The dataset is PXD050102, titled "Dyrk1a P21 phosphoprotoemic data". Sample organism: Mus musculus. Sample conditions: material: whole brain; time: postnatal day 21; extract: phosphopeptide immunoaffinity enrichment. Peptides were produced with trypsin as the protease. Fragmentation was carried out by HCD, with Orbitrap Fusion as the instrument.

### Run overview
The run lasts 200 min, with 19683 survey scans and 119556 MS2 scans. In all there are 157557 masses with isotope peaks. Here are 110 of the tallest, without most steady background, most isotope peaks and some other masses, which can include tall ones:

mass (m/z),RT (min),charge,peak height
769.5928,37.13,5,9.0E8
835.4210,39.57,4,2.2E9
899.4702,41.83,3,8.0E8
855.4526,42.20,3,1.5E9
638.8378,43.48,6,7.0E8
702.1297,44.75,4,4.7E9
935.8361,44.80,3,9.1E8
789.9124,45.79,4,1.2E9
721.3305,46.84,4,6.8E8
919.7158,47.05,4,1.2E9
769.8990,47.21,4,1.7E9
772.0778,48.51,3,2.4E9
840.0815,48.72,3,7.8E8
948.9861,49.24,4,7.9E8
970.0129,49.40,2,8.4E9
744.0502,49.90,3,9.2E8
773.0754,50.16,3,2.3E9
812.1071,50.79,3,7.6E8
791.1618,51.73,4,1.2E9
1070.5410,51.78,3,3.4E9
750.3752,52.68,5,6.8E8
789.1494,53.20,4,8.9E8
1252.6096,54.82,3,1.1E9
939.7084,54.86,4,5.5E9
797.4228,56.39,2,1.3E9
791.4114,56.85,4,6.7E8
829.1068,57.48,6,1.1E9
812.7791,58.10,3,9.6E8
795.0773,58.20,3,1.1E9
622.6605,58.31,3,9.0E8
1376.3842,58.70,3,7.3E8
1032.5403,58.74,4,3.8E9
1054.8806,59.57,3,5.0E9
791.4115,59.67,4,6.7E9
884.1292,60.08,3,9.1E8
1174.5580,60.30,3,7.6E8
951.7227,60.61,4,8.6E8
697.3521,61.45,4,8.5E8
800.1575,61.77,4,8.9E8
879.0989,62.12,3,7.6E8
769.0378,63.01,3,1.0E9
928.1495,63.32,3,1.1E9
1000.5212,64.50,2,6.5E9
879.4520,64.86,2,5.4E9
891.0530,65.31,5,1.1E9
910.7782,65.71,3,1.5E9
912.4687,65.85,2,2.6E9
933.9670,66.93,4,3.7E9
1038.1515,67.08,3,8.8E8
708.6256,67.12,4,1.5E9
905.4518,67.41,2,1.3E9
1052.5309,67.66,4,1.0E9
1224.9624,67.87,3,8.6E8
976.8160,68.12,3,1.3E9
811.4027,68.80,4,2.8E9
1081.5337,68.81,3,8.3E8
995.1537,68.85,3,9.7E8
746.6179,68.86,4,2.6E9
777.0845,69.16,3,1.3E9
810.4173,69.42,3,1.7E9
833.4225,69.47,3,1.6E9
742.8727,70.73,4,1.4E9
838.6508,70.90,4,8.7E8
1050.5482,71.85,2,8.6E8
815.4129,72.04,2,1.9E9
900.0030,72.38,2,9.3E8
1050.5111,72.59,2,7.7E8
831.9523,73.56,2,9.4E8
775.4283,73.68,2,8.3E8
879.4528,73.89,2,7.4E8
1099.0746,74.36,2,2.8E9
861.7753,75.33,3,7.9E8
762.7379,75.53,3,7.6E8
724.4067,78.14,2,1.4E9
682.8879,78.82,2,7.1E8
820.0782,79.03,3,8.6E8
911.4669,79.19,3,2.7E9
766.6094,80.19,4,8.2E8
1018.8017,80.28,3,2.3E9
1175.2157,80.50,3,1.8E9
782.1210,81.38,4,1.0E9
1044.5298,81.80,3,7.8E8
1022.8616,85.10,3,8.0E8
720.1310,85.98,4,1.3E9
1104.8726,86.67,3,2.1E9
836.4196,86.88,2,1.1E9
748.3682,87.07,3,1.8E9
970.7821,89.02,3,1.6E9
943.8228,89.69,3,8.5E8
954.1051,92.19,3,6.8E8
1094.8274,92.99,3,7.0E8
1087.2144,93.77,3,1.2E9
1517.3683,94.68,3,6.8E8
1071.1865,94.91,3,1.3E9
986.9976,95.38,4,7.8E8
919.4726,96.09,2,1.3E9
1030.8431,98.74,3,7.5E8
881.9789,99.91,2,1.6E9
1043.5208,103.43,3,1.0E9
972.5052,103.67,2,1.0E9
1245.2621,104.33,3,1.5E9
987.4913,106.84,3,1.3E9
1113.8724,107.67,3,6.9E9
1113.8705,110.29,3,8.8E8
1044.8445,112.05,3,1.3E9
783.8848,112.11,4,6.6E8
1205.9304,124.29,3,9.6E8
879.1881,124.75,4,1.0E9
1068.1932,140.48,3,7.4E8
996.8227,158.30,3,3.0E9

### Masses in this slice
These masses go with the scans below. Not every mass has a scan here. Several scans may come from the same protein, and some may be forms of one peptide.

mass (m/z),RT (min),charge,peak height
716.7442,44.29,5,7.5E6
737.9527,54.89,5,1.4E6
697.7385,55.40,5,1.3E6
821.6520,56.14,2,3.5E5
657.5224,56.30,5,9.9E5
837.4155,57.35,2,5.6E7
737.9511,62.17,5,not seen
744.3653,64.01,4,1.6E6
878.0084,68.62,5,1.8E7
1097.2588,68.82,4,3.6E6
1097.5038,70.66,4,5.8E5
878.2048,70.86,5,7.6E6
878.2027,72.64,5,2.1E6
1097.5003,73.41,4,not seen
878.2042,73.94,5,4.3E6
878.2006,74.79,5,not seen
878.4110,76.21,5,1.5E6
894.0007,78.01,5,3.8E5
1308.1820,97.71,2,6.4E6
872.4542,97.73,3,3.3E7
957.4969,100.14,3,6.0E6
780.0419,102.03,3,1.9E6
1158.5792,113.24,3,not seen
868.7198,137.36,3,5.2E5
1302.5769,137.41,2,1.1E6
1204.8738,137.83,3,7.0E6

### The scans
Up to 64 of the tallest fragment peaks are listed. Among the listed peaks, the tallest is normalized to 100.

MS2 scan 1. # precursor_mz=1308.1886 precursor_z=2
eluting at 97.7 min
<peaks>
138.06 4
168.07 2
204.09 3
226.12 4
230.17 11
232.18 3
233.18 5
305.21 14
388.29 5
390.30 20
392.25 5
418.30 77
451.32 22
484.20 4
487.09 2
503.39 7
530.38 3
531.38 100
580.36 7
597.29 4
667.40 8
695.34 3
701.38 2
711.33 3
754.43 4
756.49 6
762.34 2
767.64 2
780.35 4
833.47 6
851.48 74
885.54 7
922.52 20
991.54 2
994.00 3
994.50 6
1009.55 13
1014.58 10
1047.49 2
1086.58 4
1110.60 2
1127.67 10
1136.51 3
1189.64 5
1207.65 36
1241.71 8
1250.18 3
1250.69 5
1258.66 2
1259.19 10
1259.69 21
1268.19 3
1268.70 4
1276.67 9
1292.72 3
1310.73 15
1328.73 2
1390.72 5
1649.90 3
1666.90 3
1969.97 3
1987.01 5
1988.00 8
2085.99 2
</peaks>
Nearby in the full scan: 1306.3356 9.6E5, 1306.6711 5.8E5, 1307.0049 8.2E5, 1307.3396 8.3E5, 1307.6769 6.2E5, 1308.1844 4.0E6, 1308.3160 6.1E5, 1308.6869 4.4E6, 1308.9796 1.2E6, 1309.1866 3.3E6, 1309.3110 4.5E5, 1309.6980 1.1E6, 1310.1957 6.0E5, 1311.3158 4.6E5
Rank 1: (tmtpro)-IIPQEELNS(ph)PTSAPSSEK(tmtpro)
Probability correct: 0.99
Protein: Membrane-associated guanylate kinase, WW and PDZ domain-containing protein 2 (Magi2, Q9WVQ1)
Annotated peaks: int. PQ = 226.12, intact tag = 305.21, a1 = 390.30, b1 = 418.30, y1 = 451.32, int. PQEE = 484.20, a2 = 503.39, b2 = 531.38, y2 = 580.36, int. PQEEL = 597.29, y3 = 667.40, int. PQEELN = 711.33, y4 = 754.43, b4 = 756.49, y5-H2O = 833.47, y5 = 851.48, b5 = 885.54, y6 = 922.52, y7-H2O = 991.54, y16-H3PO4^2 = 994.00, y16-H3PO4^2+i = 994.50, y7 = 1009.55, b6 = 1014.58, y8 = 1110.60, b7 = 1127.67, y9-H2O = 1189.64, y9 = 1207.65, b8 = 1241.71, precursor-H3PO4^2 = 1259.19, precursor-H3PO4^2+i = 1259.69, y10-H3PO4 = 1276.67, b9-H3PO4 = 1310.73, b13-H3PO4 = 1666.90, y16-H3PO4 = 1987.01, y16-H3PO4+i = 1988.00

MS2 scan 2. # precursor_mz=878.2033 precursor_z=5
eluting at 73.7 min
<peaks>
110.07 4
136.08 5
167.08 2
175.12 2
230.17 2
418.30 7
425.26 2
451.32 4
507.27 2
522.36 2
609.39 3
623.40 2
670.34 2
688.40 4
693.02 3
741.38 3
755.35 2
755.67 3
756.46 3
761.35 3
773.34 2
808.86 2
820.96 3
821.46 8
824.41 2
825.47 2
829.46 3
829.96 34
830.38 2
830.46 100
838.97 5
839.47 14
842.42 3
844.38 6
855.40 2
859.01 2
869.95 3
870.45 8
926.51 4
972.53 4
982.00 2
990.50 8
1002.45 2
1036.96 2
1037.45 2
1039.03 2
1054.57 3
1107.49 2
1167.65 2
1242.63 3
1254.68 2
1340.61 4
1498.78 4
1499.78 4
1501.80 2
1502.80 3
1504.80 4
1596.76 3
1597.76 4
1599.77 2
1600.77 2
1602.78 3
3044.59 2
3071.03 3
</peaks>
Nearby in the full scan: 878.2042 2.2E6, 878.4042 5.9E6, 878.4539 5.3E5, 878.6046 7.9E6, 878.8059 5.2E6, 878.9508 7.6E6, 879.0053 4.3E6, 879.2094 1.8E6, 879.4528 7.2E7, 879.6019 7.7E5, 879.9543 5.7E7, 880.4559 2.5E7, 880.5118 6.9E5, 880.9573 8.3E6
Rank 1: (tmtpro)-SDYATYSNSNHAAPSSNAS(ph)PPEGFASHSLQTSDVVIHR selected as M+1
Probability correct: 0.35
Runners-up: (tmtpro)-SDYATYSNSNHAAPSS(ph)NASPPEGFASHSLQTSDVVIHR selected as M+1 (prob. 0.10); (tmtpro)-SDYATYSNSNHAAPS(ph)SNASPPEGFASHSLQTSDVVIHR selected as M+1 (prob. 0.10); (tmtpro)-SDYATYS(ph)NSNHAAPSSNASPPEGFASHSLQTSDVVIHR selected as M+1 (prob. 0.05); other (prob. 0.40)
The fragments leave the site open.
Protein: Membrane-associated guanylate kinase, WW and PDZ domain-containing protein 2 (Magi2, Q9WVQ1), if the peptide is right
Annotated peaks under the best match: imm(H) = 110.07, imm(Y) = 136.08, y1 = 175.12, y3 = 425.26, b2 = 507.27, y5 = 623.40, b3 = 670.34, y19^3 = 693.02, b4 = 741.38, b5-H2O = 824.41, y7 = 825.47, b5 = 842.42, y8 = 926.51, y18-NH3^2 = 982.00, y18^2 = 990.50, y19^2 = 1039.03, y9 = 1054.57, y10 = 1167.65, y11 = 1254.68

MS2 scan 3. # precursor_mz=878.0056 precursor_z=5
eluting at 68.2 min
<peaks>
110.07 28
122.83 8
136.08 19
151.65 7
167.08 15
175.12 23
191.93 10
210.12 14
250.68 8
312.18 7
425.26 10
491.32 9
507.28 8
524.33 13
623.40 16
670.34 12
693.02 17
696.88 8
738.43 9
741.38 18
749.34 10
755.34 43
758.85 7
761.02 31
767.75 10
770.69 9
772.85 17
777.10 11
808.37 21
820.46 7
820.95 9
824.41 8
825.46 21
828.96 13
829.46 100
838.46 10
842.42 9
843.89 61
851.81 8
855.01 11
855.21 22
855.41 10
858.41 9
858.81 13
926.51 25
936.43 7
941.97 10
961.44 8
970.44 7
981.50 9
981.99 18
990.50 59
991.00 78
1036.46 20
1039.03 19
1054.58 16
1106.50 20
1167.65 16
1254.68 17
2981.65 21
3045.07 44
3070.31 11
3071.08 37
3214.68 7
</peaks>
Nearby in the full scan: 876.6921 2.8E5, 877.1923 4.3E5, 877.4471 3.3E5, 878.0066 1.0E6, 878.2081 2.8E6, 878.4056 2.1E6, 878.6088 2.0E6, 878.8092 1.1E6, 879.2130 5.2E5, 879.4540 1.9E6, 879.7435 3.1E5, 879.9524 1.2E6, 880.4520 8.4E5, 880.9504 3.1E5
Rank 1: (tmtpro)-SDYATYSNSNHAAPSSNAS(ph)PPEGFASHSLQTSDVVIHR
Probability correct: 0.55
Runners-up: (tmtpro)-SDYATYSNSNHAAPSS(ph)NASPPEGFASHSLQTSDVVIHR (prob. 0.30); (tmtpro)-SDYATYSNSNHAAPS(ph)SNASPPEGFASHSLQTSDVVIHR (prob. 0.15)
The fragments leave the site open.
Protein: Membrane-associated guanylate kinase, WW and PDZ domain-containing protein 2 (Magi2, Q9WVQ1)
Annotated peaks under the best match: imm(H) = 110.07, imm(Y) = 136.08, y1 = 175.12, y2 = 312.18, y3 = 425.26, b2 = 507.28, y4 = 524.33, y5 = 623.40, b3 = 670.34, y19^3 = 693.02, y6 = 738.43, b4 = 741.38, b11^2 = 772.85, b12^2 = 808.37, b5-H2O = 824.41, y7 = 825.46, b5 = 842.42, b13^2 = 843.89, precursor-H3PO4^5 = 858.41, y8 = 926.51, y17^2 = 941.97, b16-H2O^2 = 970.44, y18-H2O^2 = 981.50, y18-NH3^2 = 981.99, y18^2 = 990.50, y18^2+i = 991.00, b17^2 = 1036.46, y19^2 = 1039.03, y9 = 1054.58, b19-H3PO4^2 = 1106.50, y10 = 1167.65, y11 = 1254.68

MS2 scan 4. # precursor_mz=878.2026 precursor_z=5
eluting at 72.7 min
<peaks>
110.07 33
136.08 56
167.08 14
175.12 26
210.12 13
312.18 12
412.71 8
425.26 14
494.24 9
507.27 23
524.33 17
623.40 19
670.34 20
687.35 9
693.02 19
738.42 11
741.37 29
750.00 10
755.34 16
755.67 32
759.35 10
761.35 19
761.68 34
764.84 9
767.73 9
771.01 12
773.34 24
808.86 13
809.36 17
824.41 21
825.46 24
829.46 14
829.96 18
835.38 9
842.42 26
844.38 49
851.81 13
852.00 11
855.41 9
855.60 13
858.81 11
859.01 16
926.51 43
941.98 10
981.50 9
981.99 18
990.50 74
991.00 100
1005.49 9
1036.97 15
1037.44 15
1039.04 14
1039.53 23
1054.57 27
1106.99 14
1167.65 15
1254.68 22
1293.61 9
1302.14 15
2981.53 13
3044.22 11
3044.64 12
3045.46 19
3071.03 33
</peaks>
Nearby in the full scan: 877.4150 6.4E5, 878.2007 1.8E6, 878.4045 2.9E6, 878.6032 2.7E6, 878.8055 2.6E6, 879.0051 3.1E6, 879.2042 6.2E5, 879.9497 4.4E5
Rank 1: (tmtpro)-SDYATYSNSN(deam)HAAPS(ph)SNASPPEGFASHSLQTSDVVIHR
Probability correct: 0.65
Runners-up: (tmtpro)-SDYATYSN(deam)SNHAAPS(ph)SNASPPEGFASHSLQTSDVVIHR (prob. 0.25)
Protein: Membrane-associated guanylate kinase, WW and PDZ domain-containing protein 2 (Magi2, Q9WVQ1)
Annotated peaks under the best match: imm(H) = 110.07, imm(Y) = 136.08, y1 = 175.12, y2 = 312.18, y3 = 425.26, b2 = 507.27, y4 = 524.33, y5 = 623.40, b3 = 670.34, y19^3 = 693.02, y6 = 738.42, b4 = 741.37, b11^2 = 773.34, b12^2 = 808.86, b12^2+i = 809.36, b5-H2O = 824.41, y7 = 825.46, b13-H2O^2 = 835.38, b5 = 842.42, b13^2 = 844.38, y8 = 926.51, y17^2 = 941.98, y18-H2O^2 = 981.50, y18-NH3^2 = 981.99, y18^2 = 990.50, y18^2+i = 991.00, b6 = 1005.49, y19^2 = 1039.04, y19^2+i = 1039.53, y9 = 1054.57, b19-H3PO4^2 = 1106.99, y10 = 1167.65, y11 = 1254.68

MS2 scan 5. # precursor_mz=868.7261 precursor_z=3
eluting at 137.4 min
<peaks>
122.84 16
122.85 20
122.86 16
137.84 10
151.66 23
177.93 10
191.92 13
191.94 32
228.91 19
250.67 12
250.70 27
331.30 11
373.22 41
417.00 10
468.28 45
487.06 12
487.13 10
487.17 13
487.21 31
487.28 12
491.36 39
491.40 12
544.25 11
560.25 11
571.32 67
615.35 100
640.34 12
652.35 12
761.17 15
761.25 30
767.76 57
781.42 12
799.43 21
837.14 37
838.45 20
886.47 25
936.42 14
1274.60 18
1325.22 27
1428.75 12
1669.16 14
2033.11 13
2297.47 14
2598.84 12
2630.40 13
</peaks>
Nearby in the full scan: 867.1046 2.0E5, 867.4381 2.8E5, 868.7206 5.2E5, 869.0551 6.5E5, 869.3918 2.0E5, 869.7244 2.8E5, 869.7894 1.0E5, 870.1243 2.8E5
Rank 1: (tmtpro)-YFPSSC(cam)LDLNS(ph)PTS(ph)PTPTR
Probability correct: 0.98
Protein: Cyclin-dependent kinase-like 5 (Cdkl5, Q3UTQ8)
Annotated peaks: y3 = 373.22, b1 = 468.28, y10-H3PO4^2 = 560.25, y5 = 571.32, b2 = 615.35, y6-H3PO4 = 640.34, b4-H2O = 781.42, b4 = 799.43, b5 = 886.47, y8 = 936.42, b8 = 1274.60

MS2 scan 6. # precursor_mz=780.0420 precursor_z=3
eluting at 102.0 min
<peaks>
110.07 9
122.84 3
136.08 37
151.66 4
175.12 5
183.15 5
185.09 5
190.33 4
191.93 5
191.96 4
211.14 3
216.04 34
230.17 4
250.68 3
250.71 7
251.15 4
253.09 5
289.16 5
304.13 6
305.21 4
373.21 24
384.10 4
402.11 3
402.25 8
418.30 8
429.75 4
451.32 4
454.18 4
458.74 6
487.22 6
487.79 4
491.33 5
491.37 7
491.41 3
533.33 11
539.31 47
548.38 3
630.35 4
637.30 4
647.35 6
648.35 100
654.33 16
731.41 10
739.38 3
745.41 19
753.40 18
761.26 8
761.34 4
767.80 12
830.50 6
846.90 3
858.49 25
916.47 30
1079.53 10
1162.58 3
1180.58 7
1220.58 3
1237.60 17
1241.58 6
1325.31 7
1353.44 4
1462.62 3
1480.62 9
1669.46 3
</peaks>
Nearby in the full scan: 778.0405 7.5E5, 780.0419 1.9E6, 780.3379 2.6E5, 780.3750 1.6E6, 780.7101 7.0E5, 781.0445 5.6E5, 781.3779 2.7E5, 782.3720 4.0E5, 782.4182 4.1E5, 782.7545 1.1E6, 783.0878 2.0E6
Rank 1: (tmtpro)-IDDPIY(ph)GTYYVDHINR
Probability correct: 0.99
Protein: Membrane-associated guanylate kinase, WW and PDZ domain-containing protein 2 (Magi2, Q9WVQ1)
Annotated peaks: imm(H) = 110.07, imm(Y) = 136.08, y1 = 175.12, int. PI-CO = 183.15, int. PI = 211.14, imm(Y(ph)) = 216.04, int. HI = 251.15, int. DH = 253.09, y2 = 289.16, intact tag = 305.21, int. Y(ph)GT-H2O = 384.10, int. Y(ph)GT = 402.11, y3 = 402.25, b1 = 418.30, int. PIY(ph) = 454.18, y7^2 = 458.74, b2 = 533.33, y4 = 539.31, b3-H2O = 630.35, y5-NH3 = 637.30, b3 = 648.35, y5 = 654.33, b4 = 745.41, y6 = 753.40, a5 = 830.50, b5 = 858.49, y7 = 916.47, y8 = 1079.53, y9 = 1180.58, y10-NH3 = 1220.58, y10 = 1237.60, b8-H2O = 1241.58, y11-H2O = 1462.62, y11 = 1480.62

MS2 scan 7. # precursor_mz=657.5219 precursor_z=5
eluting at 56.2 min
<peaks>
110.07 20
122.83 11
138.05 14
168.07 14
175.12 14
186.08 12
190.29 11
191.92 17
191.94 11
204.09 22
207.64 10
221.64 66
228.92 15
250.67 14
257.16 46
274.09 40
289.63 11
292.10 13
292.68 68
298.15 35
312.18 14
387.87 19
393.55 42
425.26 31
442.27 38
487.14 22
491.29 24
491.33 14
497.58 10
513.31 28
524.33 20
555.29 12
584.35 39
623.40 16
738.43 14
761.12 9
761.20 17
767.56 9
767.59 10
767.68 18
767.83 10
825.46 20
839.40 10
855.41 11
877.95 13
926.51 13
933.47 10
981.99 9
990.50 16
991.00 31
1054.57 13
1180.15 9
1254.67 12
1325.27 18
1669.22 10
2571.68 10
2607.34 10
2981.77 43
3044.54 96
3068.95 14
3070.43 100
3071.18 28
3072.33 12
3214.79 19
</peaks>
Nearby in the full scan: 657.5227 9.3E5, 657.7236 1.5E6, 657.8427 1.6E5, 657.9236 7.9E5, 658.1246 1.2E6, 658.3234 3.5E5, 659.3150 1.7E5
Rank 1: (tmtpro)-HAAPSSNAS(ph)PPEGFASHSLQTSDVVIHR
Probability correct: 0.40
Runners-up: (tmtpro)-HAAPSS(ph)NASPPEGFASHSLQTSDVVIHR (prob. 0.30); (tmtpro)-HAAPS(ph)SNASPPEGFASHSLQTSDVVIHR (prob. 0.25)
The fragments leave the site open.
Protein: Membrane-associated guanylate kinase, WW and PDZ domain-containing protein 2 (Magi2, Q9WVQ1)
Annotated peaks under the best match: imm(H) = 110.07, y1 = 175.12, b1^2 = 221.64, b2^2 = 257.16, b3^2 = 292.68, y2 = 312.18, y3 = 425.26, b1 = 442.27, b2 = 513.31, y4 = 524.33, b9-H3PO4^2 = 555.29, b3 = 584.35, y5 = 623.40, y6 = 738.43, y7 = 825.46, y23^3 = 839.40, y8 = 926.51, y18-NH3^2 = 981.99, y18^2 = 990.50, y18^2+i = 991.00, y9 = 1054.57, y11 = 1254.67

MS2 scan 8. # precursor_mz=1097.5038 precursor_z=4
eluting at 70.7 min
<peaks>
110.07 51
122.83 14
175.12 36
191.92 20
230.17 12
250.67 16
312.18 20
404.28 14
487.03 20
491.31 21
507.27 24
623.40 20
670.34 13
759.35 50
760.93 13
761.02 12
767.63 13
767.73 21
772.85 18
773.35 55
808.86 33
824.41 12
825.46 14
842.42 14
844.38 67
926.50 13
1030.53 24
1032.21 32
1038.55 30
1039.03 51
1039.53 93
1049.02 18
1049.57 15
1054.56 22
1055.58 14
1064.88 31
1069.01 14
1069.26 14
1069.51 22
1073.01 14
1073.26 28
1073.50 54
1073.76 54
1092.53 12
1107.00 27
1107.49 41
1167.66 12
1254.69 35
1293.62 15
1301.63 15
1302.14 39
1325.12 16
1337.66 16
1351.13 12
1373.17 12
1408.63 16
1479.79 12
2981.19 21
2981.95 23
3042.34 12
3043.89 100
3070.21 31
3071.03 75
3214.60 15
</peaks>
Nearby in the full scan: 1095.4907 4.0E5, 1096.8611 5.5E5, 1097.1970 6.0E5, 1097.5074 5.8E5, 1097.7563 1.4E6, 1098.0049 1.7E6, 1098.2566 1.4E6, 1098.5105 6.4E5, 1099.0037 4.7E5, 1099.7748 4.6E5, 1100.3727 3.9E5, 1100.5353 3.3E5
Rank 1: (tmtpro)-SDYATYSNSN(deam)HAAPS(ph)SNASPPEGFASHSLQTSDVVIHR
Probability correct: 0.45
Runners-up: (tmtpro)-SDYATYSN(deam)SNHAAPS(ph)SNASPPEGFASHSLQTSDVVIHR (prob. 0.40)
Protein: Membrane-associated guanylate kinase, WW and PDZ domain-containing protein 2 (Magi2, Q9WVQ1)
Annotated peaks under the best match: imm(H) = 110.07, y1 = 175.12, y2 = 312.18, b2 = 507.27, y5 = 623.40, b3 = 670.34, b11^2 = 773.35, b12^2 = 808.86, b5-H2O = 824.41, y7 = 825.46, b5 = 842.42, b13^2 = 844.38, y8 = 926.50, y19-NH3^2 = 1030.53, y19^2 = 1039.03, y19^2+i = 1039.53, y9 = 1054.56, precursor-H3PO4^4 = 1073.01, precursor-H3PO4^4+i = 1073.26, precursor-H3PO4^4+2i = 1073.50, precursor-H3PO4^4+3i = 1073.76, b7 = 1092.53, b19-H3PO4^2 = 1107.00, b19-H3PO4^2+i = 1107.49, y10 = 1167.66, y11 = 1254.69, b9 = 1293.62, y25-H3PO4^2 = 1301.63, y25-H3PO4^2+i = 1302.14, b10 = 1408.63

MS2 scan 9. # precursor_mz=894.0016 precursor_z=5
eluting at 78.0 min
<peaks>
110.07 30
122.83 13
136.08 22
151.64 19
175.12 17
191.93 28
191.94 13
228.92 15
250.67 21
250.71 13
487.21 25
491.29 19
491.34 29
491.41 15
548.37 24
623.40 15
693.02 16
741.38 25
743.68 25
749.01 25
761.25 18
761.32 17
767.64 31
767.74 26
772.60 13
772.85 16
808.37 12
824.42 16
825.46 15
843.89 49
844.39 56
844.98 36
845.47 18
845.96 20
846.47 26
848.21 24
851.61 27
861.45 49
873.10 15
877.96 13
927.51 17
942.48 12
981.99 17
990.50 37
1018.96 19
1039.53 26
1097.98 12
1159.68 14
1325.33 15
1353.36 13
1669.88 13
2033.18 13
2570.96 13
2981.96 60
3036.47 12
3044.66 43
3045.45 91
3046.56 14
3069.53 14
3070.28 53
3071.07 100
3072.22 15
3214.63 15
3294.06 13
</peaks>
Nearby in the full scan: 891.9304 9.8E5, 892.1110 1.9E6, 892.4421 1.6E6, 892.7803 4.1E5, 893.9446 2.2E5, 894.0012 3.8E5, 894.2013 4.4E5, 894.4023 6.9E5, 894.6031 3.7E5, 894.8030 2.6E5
Rank 1: (tmtpro)-SDYATYSNSNHAAPSS(ph)NAS(ph)PPEGFASHSLQTSDVVIHR
Probability correct: 0.15
Runners-up: (tmtpro)-SDYATYSNSNHAAPS(ph)SNAS(ph)PPEGFASHSLQTSDVVIHR (prob. 0.10); (tmtpro)-SDYATYSNSNHAAPSSNAS(ph)PPEGFASHSLQT(ph)SDVVIHR (prob. 0.05); (tmtpro)-SDYATYSNSNHAAPSSNAS(ph)PPEGFASHS(ph)LQTSDVVIHR (prob. 0.05); other (prob. 0.65)
The fragments leave the site open.
Protein: Membrane-associated guanylate kinase, WW and PDZ domain-containing protein 2 (Magi2, Q9WVQ1), if the peptide is right
Annotated peaks under the best match: imm(H) = 110.07, imm(Y) = 136.08, y1 = 175.12, y5 = 623.40, y19^3 = 693.02, b4 = 741.38, b11^2 = 772.85, b12^2 = 808.37, b5-H2O = 824.42, y7 = 825.46, b13^2 = 843.89, b13^2+i = 844.39, y18-NH3^2 = 981.99, y18^2 = 990.50

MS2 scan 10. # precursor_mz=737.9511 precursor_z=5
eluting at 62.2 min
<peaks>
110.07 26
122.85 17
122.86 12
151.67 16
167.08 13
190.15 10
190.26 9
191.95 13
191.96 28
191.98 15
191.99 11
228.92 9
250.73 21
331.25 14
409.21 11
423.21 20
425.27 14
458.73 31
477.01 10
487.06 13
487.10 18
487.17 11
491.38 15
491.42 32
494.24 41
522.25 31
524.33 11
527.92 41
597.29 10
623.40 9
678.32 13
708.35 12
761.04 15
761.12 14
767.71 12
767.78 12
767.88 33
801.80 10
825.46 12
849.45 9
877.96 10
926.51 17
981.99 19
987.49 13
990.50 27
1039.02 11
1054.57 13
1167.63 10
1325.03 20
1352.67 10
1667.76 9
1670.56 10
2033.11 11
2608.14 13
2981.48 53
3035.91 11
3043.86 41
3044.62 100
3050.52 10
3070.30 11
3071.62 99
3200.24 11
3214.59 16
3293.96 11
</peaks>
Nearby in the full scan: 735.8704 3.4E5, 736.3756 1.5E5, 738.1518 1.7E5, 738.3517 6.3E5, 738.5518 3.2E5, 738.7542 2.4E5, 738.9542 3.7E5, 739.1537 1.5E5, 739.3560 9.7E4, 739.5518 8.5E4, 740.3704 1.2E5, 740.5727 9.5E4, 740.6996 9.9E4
Rank 1: (tmtpro)-S(ph)NSNHAAPSSNASPPEGFASHSLQTSDVVIHR
Probability correct: 0.60
Runners-up: (tmtpro)-SNS(ph)NHAAPSSNASPPEGFASHSLQTSDVVIHR (prob. 0.20); other (prob. 0.20)
The fragments leave the site open.
Protein: Membrane-associated guanylate kinase, WW and PDZ domain-containing protein 2 (Magi2, Q9WVQ1)
Annotated peaks under the best match: imm(H) = 110.07, y3 = 425.27, y4 = 524.33, y5 = 623.40, y7 = 825.46, y8 = 926.51, y18-NH3^2 = 981.99, y18^2 = 990.50, y19^2 = 1039.02, y9 = 1054.57, y10 = 1167.63, y31 = 3214.59

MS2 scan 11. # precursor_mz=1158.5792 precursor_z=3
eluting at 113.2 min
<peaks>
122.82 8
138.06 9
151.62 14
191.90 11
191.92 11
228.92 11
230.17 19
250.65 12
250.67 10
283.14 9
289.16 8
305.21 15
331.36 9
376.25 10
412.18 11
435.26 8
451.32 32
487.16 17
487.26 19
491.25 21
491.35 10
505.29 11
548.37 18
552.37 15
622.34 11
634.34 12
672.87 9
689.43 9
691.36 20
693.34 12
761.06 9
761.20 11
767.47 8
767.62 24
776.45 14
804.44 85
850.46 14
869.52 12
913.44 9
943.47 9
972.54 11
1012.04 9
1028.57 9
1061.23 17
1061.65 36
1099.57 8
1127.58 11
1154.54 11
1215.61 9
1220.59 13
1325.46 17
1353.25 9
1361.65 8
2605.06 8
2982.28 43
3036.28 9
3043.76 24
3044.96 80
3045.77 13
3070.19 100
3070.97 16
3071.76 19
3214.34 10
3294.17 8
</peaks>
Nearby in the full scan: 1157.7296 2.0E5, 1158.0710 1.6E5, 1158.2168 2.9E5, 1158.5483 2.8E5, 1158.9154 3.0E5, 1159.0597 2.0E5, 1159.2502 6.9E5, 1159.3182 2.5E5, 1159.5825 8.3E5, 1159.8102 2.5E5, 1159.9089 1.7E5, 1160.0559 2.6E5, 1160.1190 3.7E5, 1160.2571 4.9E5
Rank 1: (tmtpro)-AEEGLPANESFLNGNLAGATLS(ph)PM(ox)HTK(tmtpro)
Probability correct: 0.75
Runners-up: (tmtpro)-AEEGLPANESFLNGNLAGAT(ph)LSPM(ox)HTK(tmtpro) (prob. 0.20)
The fragments leave the site open.
Protein: Cyclin-dependent kinase-like 5 (Cdkl5, Q3UTQ8)
Annotated peaks under the best match: int. PAN = 283.14, intact tag = 305.21, b1 = 376.25, int. PANE = 412.18, y1 = 451.32, b2 = 505.29, y2 = 552.37, b3 = 634.34, y10-H3PO4^2 = 672.87, y3 = 689.43, b4 = 691.36, y9^2 = 693.34, a5 = 776.45, b5 = 804.44, y14-H3PO4^2 = 850.46, y5-CH4SO = 869.52, b7 = 972.54, b9 = 1215.61

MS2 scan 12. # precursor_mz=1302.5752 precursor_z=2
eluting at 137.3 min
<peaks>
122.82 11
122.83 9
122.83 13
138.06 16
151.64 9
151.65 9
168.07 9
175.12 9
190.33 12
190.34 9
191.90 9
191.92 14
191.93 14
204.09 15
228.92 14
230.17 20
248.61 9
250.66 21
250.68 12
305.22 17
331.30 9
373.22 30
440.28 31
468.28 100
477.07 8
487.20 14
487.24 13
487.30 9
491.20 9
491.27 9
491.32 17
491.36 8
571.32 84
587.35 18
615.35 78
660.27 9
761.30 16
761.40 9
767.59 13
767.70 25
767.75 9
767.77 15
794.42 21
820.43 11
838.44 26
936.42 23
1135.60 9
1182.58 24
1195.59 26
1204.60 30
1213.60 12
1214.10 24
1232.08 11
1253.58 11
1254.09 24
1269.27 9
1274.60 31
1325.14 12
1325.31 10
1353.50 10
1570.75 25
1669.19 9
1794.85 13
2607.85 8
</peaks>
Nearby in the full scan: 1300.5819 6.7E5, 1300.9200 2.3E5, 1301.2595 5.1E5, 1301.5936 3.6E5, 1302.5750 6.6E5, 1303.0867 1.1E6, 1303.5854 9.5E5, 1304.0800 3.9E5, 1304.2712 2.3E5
Same neutral mass as scan 5, at another charge and at about the same time. Recurring here: that scan's b1, b2, b8, y3, y5 and y8.
Rank 1: (tmtpro)-YFPSSC(cam)LDLNS(ph)PTS(ph)PTPTR
Probability correct: 0.85
Runners-up: other (prob. 0.15)
Protein: Cyclin-dependent kinase-like 5 (Cdkl5, Q3UTQ8)
Annotated peaks: y1 = 175.12, intact tag = 305.22, y3 = 373.22, a1 = 440.28, b1 = 468.28, y5 = 571.32, a2 = 587.35, b2 = 615.35, int. PSSC(cam)LD = 660.27, y8-H3PO4 = 838.44, y8 = 936.42, precursor-H3PO4^2 = 1253.58, precursor-H3PO4^2+i = 1254.09, b8 = 1274.60, b11-H3PO4 = 1570.75

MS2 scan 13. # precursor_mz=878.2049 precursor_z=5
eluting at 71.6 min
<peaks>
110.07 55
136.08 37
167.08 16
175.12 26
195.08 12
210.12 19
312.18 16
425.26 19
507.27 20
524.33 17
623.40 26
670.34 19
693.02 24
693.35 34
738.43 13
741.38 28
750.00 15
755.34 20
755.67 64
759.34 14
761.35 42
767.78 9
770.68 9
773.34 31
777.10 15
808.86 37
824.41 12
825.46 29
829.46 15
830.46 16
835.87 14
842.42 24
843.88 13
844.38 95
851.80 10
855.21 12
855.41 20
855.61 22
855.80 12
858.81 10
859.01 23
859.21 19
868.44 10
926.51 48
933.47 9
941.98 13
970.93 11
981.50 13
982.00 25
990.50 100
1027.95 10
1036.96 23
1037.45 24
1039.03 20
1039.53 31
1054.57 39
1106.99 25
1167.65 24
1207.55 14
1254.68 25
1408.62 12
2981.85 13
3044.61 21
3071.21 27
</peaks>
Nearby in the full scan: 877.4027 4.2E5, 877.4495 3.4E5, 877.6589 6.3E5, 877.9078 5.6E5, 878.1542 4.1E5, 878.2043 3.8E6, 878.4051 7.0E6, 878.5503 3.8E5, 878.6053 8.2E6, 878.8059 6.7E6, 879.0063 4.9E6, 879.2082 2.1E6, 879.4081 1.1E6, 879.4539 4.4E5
Rank 1: (tmtpro)-SDYATYSN(deam)SNHAAPS(ph)SNASPPEGFASHSLQTSDVVIHR
Probability correct: 0.85
Runners-up: (tmtpro)-SDYATYSNSN(deam)HAAPS(ph)SNASPPEGFASHSLQTSDVVIHR (prob. 0.05)
Protein: Membrane-associated guanylate kinase, WW and PDZ domain-containing protein 2 (Magi2, Q9WVQ1)
Annotated peaks under the best match: imm(H) = 110.07, imm(Y) = 136.08, y1 = 175.12, y2 = 312.18, y3 = 425.26, b2 = 507.27, y4 = 524.33, y5 = 623.40, b3 = 670.34, y19^3 = 693.02, y19^3+i = 693.35, y6 = 738.43, b4 = 741.38, b11^2 = 773.34, b12^2 = 808.86, b5-H2O = 824.41, y7 = 825.46, b13-NH3^2 = 835.87, b5 = 842.42, b13^2 = 844.38, y8 = 926.51, y17-NH3^2 = 933.47, y17^2 = 941.98, b16-H3PO4^2 = 970.93, y18-H2O^2 = 981.50, y18-NH3^2 = 982.00, y18^2 = 990.50, b17-H3PO4^2 = 1027.95, y19^2 = 1039.03, y19^2+i = 1039.53, y9 = 1054.57, b19-H3PO4^2 = 1106.99, y10 = 1167.65, b8 = 1207.55, y11 = 1254.68, b10 = 1408.62

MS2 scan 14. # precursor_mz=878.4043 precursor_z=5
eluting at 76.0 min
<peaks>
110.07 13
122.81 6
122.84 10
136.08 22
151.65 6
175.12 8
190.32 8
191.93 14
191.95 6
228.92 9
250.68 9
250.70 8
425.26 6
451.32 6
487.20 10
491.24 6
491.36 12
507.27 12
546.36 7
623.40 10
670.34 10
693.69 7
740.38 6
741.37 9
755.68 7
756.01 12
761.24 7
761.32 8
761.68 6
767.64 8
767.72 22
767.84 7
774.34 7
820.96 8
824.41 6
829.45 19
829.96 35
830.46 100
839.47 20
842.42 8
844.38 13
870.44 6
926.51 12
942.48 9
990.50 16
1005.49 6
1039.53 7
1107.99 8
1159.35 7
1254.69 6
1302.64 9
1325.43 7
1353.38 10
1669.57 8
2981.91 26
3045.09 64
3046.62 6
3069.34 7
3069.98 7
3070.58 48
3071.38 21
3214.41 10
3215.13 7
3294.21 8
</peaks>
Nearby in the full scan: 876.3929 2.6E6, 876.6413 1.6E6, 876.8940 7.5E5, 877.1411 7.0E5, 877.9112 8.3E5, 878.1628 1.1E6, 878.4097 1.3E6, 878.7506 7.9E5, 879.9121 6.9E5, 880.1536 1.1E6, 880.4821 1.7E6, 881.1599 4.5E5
Rank 1: (tmtpro)-SDYATYSNSNHAAPSSNAS(ph)PPEGFASHSLQTSDVVIHR selected as M+2
Probability correct: 0.25
Runners-up: (tmtpro)-SDYATYS(ph)NSNHAAPSSNASPPEGFASHSLQTSDVVIHR selected as M+2 (prob. 0.10); (tmtpro)-SDYATYSNS(ph)NHAAPSSNASPPEGFASHSLQTSDVVIHR selected as M+2 (prob. 0.10); (tmtpro)-SDYATYSNSNHAAPS(ph)SNASPPEGFASHSLQTSDVVIHR selected as M+2 (prob. 0.10); other (prob. 0.45)
The fragments leave the site open.
Protein: Membrane-associated guanylate kinase, WW and PDZ domain-containing protein 2 (Magi2, Q9WVQ1), if the peptide is right
Annotated peaks under the best match: imm(H) = 110.07, imm(Y) = 136.08, y1 = 175.12, y3 = 425.26, b2 = 507.27, y5 = 623.40, b3 = 670.34, b4 = 741.37, b5-H2O = 824.41, b5 = 842.42, y8 = 926.51, y18^2 = 990.50, b6 = 1005.49, y11 = 1254.69

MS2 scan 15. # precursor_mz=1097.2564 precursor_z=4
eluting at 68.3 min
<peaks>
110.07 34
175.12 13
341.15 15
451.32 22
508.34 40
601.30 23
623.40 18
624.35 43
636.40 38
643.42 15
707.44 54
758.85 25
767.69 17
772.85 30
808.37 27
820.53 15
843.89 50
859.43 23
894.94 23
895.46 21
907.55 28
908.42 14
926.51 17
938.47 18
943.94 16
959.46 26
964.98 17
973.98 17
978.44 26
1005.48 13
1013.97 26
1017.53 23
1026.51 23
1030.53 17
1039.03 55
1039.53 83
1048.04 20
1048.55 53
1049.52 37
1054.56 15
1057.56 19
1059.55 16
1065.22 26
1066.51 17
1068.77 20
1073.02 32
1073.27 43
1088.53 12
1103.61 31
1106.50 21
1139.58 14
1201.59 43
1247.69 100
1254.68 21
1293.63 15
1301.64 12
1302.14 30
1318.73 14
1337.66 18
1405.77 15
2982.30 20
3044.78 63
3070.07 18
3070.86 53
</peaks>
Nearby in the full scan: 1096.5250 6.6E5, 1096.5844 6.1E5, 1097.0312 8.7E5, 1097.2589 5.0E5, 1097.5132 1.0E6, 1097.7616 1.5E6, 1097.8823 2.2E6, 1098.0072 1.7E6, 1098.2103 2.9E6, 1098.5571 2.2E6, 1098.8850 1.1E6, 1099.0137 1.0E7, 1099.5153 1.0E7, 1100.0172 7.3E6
Relative to scan 13, this peptide measures about 0.99 Da lighter. Shared peaks include that scan's y1, y5, y8, y9, y11 and y19^2. Moved by the same mass, divided by the ion's charge: scan 13's b11^2 to 772.85, b12^2 to 808.37, b13^2 to 843.89.
Rank 1: (tmtpro)-SDYATYSNSNHAAPSSNAS(ph)PPEGFASHSLQTSDVVIHR
Probability correct: 0.60
Runners-up: (tmtpro)-SDYATYSNSNHAAPSS(ph)NASPPEGFASHSLQTSDVVIHR (prob. 0.20); (tmtpro)-SDYATYSNSNHAAPS(ph)SNASPPEGFASHSLQTSDVVIHR (prob. 0.10)
The fragments leave the site open.
Protein: Membrane-associated guanylate kinase, WW and PDZ domain-containing protein 2 (Magi2, Q9WVQ1)
Annotated peaks under the best match: imm(H) = 110.07, y1 = 175.12, y5 = 623.40, b11^2 = 772.85, b12^2 = 808.37, b13^2 = 843.89, y8 = 926.51, b6 = 1005.48, y19^2 = 1039.03, y19^2+i = 1039.53, y9 = 1054.56, b19-H3PO4^2 = 1106.50, y11 = 1254.68, y25-H3PO4^2 = 1301.64, y25-H3PO4^2+i = 1302.14

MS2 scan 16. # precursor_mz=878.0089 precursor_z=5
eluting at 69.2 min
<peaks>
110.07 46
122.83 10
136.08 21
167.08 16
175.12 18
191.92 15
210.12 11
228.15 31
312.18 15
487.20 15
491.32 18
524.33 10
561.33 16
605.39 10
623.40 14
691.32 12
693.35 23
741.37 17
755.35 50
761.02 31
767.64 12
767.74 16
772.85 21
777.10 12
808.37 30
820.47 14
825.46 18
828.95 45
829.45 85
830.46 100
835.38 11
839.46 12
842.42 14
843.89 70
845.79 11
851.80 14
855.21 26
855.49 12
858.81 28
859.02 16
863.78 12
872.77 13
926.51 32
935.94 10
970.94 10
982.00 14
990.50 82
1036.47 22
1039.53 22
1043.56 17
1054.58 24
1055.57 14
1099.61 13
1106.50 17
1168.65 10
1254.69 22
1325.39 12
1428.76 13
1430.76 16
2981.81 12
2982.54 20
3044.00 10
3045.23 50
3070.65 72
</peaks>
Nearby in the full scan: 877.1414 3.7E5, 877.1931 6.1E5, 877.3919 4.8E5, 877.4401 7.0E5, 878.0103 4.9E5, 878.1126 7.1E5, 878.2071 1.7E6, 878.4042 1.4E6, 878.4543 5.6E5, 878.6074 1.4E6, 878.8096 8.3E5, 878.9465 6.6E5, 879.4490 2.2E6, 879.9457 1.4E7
Against scan 13, the neutral mass is about 0.98 Da lighter. Recurring here: scan 13's y2, y4, y5, y7, y8, y9, y11 and y18^2. Shifted by that mass, divided by the ion's charge: scan 13's b11^2 to 772.85, b12^2 to 808.37, b13^2 to 843.89.
Rank 1: (tmtpro)-SDYATYSNSNHAAPSSNAS(ph)PPEGFASHSLQTSDVVIHR
Probability correct: 0.80
Runners-up: (tmtpro)-SDYATYSNSNHAAPSS(ph)NASPPEGFASHSLQTSDVVIHR (prob. 0.05); other (prob. 0.15)
The fragments leave the site open.
Protein: Membrane-associated guanylate kinase, WW and PDZ domain-containing protein 2 (Magi2, Q9WVQ1)
Annotated peaks under the best match: imm(H) = 110.07, imm(Y) = 136.08, y1 = 175.12, y2 = 312.18, y4 = 524.33, y5 = 623.40, b4 = 741.37, b11^2 = 772.85, b12^2 = 808.37, y7 = 825.46, b13-NH3^2 = 835.38, b5 = 842.42, b13^2 = 843.89, y8 = 926.51, b15^2 = 935.94, b16-NH3^2 = 970.94, y18-NH3^2 = 982.00, y18^2 = 990.50, b17^2 = 1036.47, y9 = 1054.58, b19-H3PO4^2 = 1106.50, y11 = 1254.69

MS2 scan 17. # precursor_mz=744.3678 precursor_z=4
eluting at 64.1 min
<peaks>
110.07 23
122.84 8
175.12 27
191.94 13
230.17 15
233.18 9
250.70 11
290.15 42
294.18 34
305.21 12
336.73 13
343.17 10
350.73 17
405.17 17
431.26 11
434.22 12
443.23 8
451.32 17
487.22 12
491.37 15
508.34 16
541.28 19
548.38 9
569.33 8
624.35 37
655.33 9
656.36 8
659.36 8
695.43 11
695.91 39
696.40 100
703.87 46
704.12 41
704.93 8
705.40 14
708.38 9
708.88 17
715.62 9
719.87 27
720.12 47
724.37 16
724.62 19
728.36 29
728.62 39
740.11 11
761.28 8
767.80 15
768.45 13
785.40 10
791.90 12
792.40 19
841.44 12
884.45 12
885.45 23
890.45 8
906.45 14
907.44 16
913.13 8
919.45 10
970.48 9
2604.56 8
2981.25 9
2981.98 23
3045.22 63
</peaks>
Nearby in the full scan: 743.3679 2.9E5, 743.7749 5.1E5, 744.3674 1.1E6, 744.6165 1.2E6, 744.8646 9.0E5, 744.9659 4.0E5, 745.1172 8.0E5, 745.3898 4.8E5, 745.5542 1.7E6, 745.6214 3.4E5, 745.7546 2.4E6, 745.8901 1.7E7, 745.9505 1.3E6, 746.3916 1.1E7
Rank 1: (tmtpro)-RGS(ph)ISSM(ox)SSVSSVLDEK(tmtpro)DDDR
Probability correct: 0.99
Protein: Rabenosyn-5 (Rbsn, Q80Y56)
Annotated peaks: y1 = 175.12, y2 = 290.15, b3-H3PO4^2 = 294.18, intact tag = 305.21, b3^2 = 343.17, b4-H3PO4^2 = 350.73, y3 = 405.17, b5-H2O^2 = 434.22, b5^2 = 443.23, y6^2 = 541.28, y8^2 = 655.33, precursor-H3PO4^4 = 719.87, precursor-H3PO4^4+i = 720.12, precursor-CH4SO^4 = 728.36, precursor-CH4SO^4+i = 728.62, precursor-NH3^4 = 740.11, y11^2 = 791.90, int. DEK(tmtpro)D = 792.40, y12^2 = 841.44, b5 = 885.45, y14-H2O^2 = 919.45

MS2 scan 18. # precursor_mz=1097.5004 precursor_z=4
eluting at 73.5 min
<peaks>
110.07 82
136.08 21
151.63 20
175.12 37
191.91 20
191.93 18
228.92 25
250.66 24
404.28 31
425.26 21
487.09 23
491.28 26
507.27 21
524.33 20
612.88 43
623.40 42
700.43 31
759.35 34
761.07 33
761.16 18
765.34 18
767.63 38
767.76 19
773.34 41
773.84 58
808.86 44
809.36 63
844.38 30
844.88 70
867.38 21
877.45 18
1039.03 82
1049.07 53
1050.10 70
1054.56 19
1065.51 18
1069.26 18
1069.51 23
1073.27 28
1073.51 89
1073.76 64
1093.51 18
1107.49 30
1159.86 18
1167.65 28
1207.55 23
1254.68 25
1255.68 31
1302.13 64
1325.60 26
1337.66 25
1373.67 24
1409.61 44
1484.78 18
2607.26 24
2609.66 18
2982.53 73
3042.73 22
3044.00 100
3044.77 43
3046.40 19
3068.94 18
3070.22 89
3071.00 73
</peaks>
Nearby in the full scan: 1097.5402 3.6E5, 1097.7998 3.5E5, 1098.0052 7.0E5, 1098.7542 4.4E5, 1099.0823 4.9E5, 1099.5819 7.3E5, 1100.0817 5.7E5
Rank 1: (tmtpro)-SDY(ph)ATYSNSNHAAPSSNASPPEGFASHSLQTSDVVIHR selected as M+1
Probability correct: 0.45
Runners-up: (tmtpro)-SDYATY(ph)SNSNHAAPSSNASPPEGFASHSLQTSDVVIHR selected as M+1 (prob. 0.20); (tmtpro)-SDYAT(ph)YSNSNHAAPSSNASPPEGFASHSLQTSDVVIHR selected as M+1 (prob. 0.10); other (prob. 0.25)
The fragments leave the site open.
Protein: Membrane-associated guanylate kinase, WW and PDZ domain-containing protein 2 (Magi2, Q9WVQ1), if the peptide is right
Annotated peaks under the best match: imm(H) = 110.07, imm(Y) = 136.08, y1 = 175.12, y3 = 425.26, b2 = 507.27, y4 = 524.33, y5 = 623.40, y16^2 = 877.45, y19^2 = 1039.03, y9 = 1054.56, y10 = 1167.65, y11 = 1254.68, y11+i = 1255.68, y25-NH3^2 = 1302.13, y26-NH3^2 = 1337.66

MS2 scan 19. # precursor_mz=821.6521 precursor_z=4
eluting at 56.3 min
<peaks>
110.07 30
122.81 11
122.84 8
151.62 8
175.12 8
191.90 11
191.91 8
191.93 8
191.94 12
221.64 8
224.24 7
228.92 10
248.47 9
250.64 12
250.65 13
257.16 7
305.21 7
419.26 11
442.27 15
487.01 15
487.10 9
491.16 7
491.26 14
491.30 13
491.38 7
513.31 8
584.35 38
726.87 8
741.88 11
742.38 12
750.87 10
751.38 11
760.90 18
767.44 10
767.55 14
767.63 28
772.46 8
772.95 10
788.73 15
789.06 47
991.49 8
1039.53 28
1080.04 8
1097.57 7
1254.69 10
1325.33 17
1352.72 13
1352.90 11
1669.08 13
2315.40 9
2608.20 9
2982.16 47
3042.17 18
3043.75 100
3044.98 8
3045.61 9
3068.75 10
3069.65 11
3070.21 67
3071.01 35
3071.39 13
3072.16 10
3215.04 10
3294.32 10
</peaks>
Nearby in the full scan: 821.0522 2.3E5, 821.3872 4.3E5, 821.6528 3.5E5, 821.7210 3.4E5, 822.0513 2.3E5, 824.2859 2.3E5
Rank 1: (tmtpro)-HAAPSSNAS(ph)PPEGFASHSLQTSDVVIHR
Probability correct: 0.15
Runners-up: (tmtpro)-HAAPS(ph)SNASPPEGFASHSLQTSDVVIHR (prob. 0.10); (tmtpro)-HAAPSS(ph)NASPPEGFASHSLQTSDVVIHR (prob. 0.05); other (prob. 0.70)
The fragments leave the site open.
Protein: Membrane-associated guanylate kinase, WW and PDZ domain-containing protein 2 (Magi2, Q9WVQ1), if the peptide is right
Annotated peaks under the best match: imm(H) = 110.07, y1 = 175.12, b1^2 = 221.64, b2^2 = 257.16, intact tag = 305.21, b1 = 442.27, b2 = 513.31, b3 = 584.35, b26^3 = 991.49, y11 = 1254.69

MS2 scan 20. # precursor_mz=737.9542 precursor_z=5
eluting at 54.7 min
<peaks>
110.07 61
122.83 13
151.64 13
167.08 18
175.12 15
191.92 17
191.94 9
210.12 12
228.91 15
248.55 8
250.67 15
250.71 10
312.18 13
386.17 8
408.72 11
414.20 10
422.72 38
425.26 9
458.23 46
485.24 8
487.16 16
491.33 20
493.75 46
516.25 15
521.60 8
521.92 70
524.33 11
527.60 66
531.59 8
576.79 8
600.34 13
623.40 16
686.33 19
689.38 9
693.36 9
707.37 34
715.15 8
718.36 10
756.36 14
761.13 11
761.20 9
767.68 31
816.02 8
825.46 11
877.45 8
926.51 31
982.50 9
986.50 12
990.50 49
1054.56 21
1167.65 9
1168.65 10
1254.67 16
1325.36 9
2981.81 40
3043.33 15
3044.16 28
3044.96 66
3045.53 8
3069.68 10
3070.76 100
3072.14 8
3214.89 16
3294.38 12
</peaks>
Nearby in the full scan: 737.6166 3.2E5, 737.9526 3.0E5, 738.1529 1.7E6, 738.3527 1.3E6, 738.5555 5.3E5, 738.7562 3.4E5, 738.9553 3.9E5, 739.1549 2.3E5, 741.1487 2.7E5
Compared with scan 13, this peptide measures about 701.25 Da lighter. Recurring here: scan 13's y4, y5, y7, y8, y9, y10, y11 and y18^2. Moved by the same mass, divided by the ion's charge: that scan's b10 to 707.37 (b4 here), b11^2 to 422.72 (b5^2 here), b12^2 to 458.23 (b6^2 here), b13^2 to 493.75 (b7^2 here).
Rank 1: (tmtpro)-SNSNHAAPSSNAS(ph)PPEGFASHSLQTSDVVIHR
Probability correct: 0.85
Runners-up: (tmtpro)-SNSNHAAPS(ph)SNASPPEGFASHSLQTSDVVIHR (prob. 0.10)
The fragments leave the site open.
Protein: Membrane-associated guanylate kinase, WW and PDZ domain-containing protein 2 (Magi2, Q9WVQ1)
Annotated peaks under the best match: imm(H) = 110.07, y1 = 175.12, y2 = 312.18, int. PSSN = 386.17, b5-NH3^2 = 414.20, b5^2 = 422.72, y3 = 425.26, b6^2 = 458.23, b7-NH3^2 = 485.24, b7^2 = 493.75, y4 = 524.33, b9-H2O^2 = 576.79, y5 = 623.40, b11^2 = 686.33, b4 = 707.37, precursor-H3PO4^5 = 718.36, b13-H3PO4^2 = 756.36, y7 = 825.46, y16^2 = 877.45, y8 = 926.51, b7 = 986.50, y18^2 = 990.50, y9 = 1054.56, y10 = 1167.65, y10+i = 1168.65, y11 = 1254.67

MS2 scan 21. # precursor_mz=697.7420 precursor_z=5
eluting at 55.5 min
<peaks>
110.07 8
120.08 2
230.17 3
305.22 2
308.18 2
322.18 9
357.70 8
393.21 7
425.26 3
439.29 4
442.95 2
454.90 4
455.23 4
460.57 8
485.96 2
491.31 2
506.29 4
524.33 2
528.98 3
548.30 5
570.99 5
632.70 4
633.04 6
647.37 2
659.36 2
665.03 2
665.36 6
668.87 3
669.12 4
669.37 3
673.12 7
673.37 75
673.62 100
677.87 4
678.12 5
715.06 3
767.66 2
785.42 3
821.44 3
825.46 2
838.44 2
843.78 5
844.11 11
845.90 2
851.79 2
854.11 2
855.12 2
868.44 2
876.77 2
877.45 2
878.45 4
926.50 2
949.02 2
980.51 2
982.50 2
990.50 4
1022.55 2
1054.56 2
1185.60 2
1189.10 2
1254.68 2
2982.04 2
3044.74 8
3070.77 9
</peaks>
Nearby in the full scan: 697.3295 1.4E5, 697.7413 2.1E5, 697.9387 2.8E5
Against scan 20, the neutral mass is about 201.06 Da lighter. Recurring here: that scan's y3, y4, y7, y8, y9, y11, y16^2 and y18^2. Moved by the same mass, divided by the ion's charge: scan 20's b5^2 to 322.18 (b3^2 here), b6^2 to 357.70 (b4^2 here), b7 to 785.42 (b5 here), b7^2 to 393.21 (b5^2 here).
Rank 1: (tmtpro)-SNHAAPSSNAS(ph)PPEGFASHSLQTSDVVIHR
Probability correct: 0.55
Runners-up: (tmtpro)-SNHAAPS(ph)SNASPPEGFASHSLQTSDVVIHR (prob. 0.20); (tmtpro)-SNHAAPSS(ph)NASPPEGFASHSLQTSDVVIHR (prob. 0.15)
The fragments leave the site open.
Protein: Membrane-associated guanylate kinase, WW and PDZ domain-containing protein 2 (Magi2, Q9WVQ1)
Annotated peaks under the best match: imm(H) = 110.07, imm(F) = 120.08, intact tag = 305.22, b3^2 = 322.18, b4^2 = 357.70, b5^2 = 393.21, y3 = 425.26, b2 = 506.29, y4 = 524.33, b5 = 785.42, y7 = 825.46, b15-H3PO4^2 = 845.90, y16-H2O^2 = 868.44, y16^2 = 877.45, y8 = 926.50, y18^2 = 990.50, y9 = 1054.56, y11 = 1254.68

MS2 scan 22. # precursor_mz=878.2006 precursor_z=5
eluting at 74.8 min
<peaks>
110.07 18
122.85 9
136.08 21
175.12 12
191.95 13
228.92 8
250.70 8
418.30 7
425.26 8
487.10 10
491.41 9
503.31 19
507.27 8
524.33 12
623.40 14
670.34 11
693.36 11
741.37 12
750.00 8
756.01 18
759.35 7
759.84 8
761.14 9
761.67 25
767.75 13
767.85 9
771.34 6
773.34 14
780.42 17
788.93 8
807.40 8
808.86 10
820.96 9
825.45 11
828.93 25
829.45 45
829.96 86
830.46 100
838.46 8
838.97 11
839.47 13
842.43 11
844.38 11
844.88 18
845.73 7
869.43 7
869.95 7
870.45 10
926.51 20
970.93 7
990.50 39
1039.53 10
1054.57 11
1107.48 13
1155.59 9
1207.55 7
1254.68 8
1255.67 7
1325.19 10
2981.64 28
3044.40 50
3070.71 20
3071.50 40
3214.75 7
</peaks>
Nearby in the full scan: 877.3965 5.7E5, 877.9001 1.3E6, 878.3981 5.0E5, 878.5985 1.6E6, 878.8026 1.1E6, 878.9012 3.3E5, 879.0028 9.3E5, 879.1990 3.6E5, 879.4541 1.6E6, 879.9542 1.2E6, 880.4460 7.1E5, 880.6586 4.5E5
Rank 1: (tmtpro)-SDYATYS(ph)NSN(deam)HAAPSSNASPPEGFASHSLQTSDVVIHR
Probability correct: 0.25
Runners-up: (tmtpro)-SDYATYS(ph)N(deam)SNHAAPSSNASPPEGFASHSLQTSDVVIHR (prob. 0.25); (tmtpro)-SDYATY(ph)SNSNHAAPSSNASPPEGFASHSLQTSDVVIHR selected as M+1 (prob. 0.20); (tmtpro)-SDYATYSNSNHAAPSSNAS(ph)PPEGFASHSLQTSDVVIHR selected as M+1 (prob. 0.05); other (prob. 0.25)
Protein: Membrane-associated guanylate kinase, WW and PDZ domain-containing protein 2 (Magi2, Q9WVQ1), if the peptide is right
Annotated peaks under the best match: imm(H) = 110.07, imm(Y) = 136.08, y1 = 175.12, y3 = 425.26, b2 = 507.27, y4 = 524.33, y5 = 623.40, b3 = 670.34, b4 = 741.37, y7 = 825.45, b5 = 842.43, y8 = 926.51, b16-H3PO4^2 = 970.93, y18^2 = 990.50, y9 = 1054.57, y11 = 1254.68

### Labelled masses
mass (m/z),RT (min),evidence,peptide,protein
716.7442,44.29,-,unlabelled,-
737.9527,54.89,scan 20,(tmtpro)-SNSNHAAPSSNAS(ph)PPEGFASHSLQTSDVVIHR (site uncertain),Magi2
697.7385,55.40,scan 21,(tmtpro)-SNHAAPSSNAS(ph)PPEGFASHSLQTSDVVIHR (site uncertain),Magi2
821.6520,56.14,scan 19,(tmtpro)-HAAPSSNAS(ph)PPEGFASHSLQTSDVVIHR (only a guess),"Magi2, if the peptide is right"
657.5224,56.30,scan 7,(tmtpro)-HAAPSSNAS(ph)PPEGFASHSLQTSDVVIHR (site uncertain),Magi2
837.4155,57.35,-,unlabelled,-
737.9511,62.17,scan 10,(tmtpro)-S(ph)NSNHAAPSSNASPPEGFASHSLQTSDVVIHR (site uncertain),Magi2
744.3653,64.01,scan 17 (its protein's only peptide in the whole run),(tmtpro)-RGS(ph)ISSM(ox)SSVSSVLDEK(tmtpro)DDDR,Rbsn (rests on one peptide)
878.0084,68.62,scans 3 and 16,(tmtpro)-SDYATYSNSNHAAPSSNAS(ph)PPEGFASHSLQTSDVVIHR (site uncertain),Magi2
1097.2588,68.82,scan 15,(tmtpro)-SDYATYSNSNHAAPSSNAS(ph)PPEGFASHSLQTSDVVIHR (site uncertain),Magi2
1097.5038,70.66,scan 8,(tmtpro)-SDYATYSNSN(deam)HAAPS(ph)SNASPPEGFASHSLQTSDVVIHR (uncertain),Magi2
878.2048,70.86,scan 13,(tmtpro)-SDYATYSN(deam)SNHAAPS(ph)SNASPPEGFASHSLQTSDVVIHR,Magi2
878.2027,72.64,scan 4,(tmtpro)-SDYATYSNSN(deam)HAAPS(ph)SNASPPEGFASHSLQTSDVVIHR (uncertain),Magi2
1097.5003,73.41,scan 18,(tmtpro)-SDY(ph)ATYSNSNHAAPSSNASPPEGFASHSLQTSDVVIHR selected as M+1 (only a guess),"Magi2, if the peptide is right"
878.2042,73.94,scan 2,(tmtpro)-SDYATYSNSNHAAPSSNAS(ph)PPEGFASHSLQTSDVVIHR selected as M+1 (only a guess),"Magi2, if the peptide is right"
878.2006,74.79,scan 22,(tmtpro)-SDYATYS(ph)NSN(deam)HAAPSSNASPPEGFASHSLQTSDVVIHR (only a guess),"Magi2, if the peptide is right"
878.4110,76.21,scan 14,(tmtpro)-SDYATYSNSNHAAPSSNAS(ph)PPEGFASHSLQTSDVVIHR selected as M+2 (only a guess),"Magi2, if the peptide is right"
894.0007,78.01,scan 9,(tmtpro)-SDYATYSNSNHAAPSS(ph)NAS(ph)PPEGFASHSLQTSDVVIHR (only a guess),"Magi2, if the peptide is right"
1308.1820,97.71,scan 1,(tmtpro)-IIPQEELNS(ph)PTSAPSSEK(tmtpro),Magi2
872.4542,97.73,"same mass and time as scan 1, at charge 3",(tmtpro)-IIPQEELNS(ph)PTSAPSSEK(tmtpro),Magi2
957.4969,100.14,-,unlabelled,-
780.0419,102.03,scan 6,(tmtpro)-IDDPIY(ph)GTYYVDHINR,Magi2
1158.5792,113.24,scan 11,(tmtpro)-AEEGLPANESFLNGNLAGATLS(ph)PM(ox)HTK(tmtpro) (site uncertain),Cdkl5
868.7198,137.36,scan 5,(tmtpro)-YFPSSC(cam)LDLNS(ph)PTS(ph)PTPTR,Cdkl5
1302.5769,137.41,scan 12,(tmtpro)-YFPSSC(cam)LDLNS(ph)PTS(ph)PTPTR,Cdkl5
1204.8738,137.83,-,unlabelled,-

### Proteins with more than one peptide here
- Scans 1, 3, 4, 6, 7, 8, 10, 13, 15, 16, 20 and 21: 6 peptides of Membrane-associated guanylate kinase, WW and PDZ domain-containing protein 2 (Magi2, Q9WVQ1). These scans cover residues 356-371, 887-924 and 1005-1022 of its 1275 residues. Scans 2, 9, 14, 18, 19 and 22 may belong here too.
- Scans 5, 11 and 12: 2 peptides of Cyclin-dependent kinase-like 5 (Cdkl5, Q3UTQ8). These scans cover residues 356-382 and 516-534 of its 938 residues.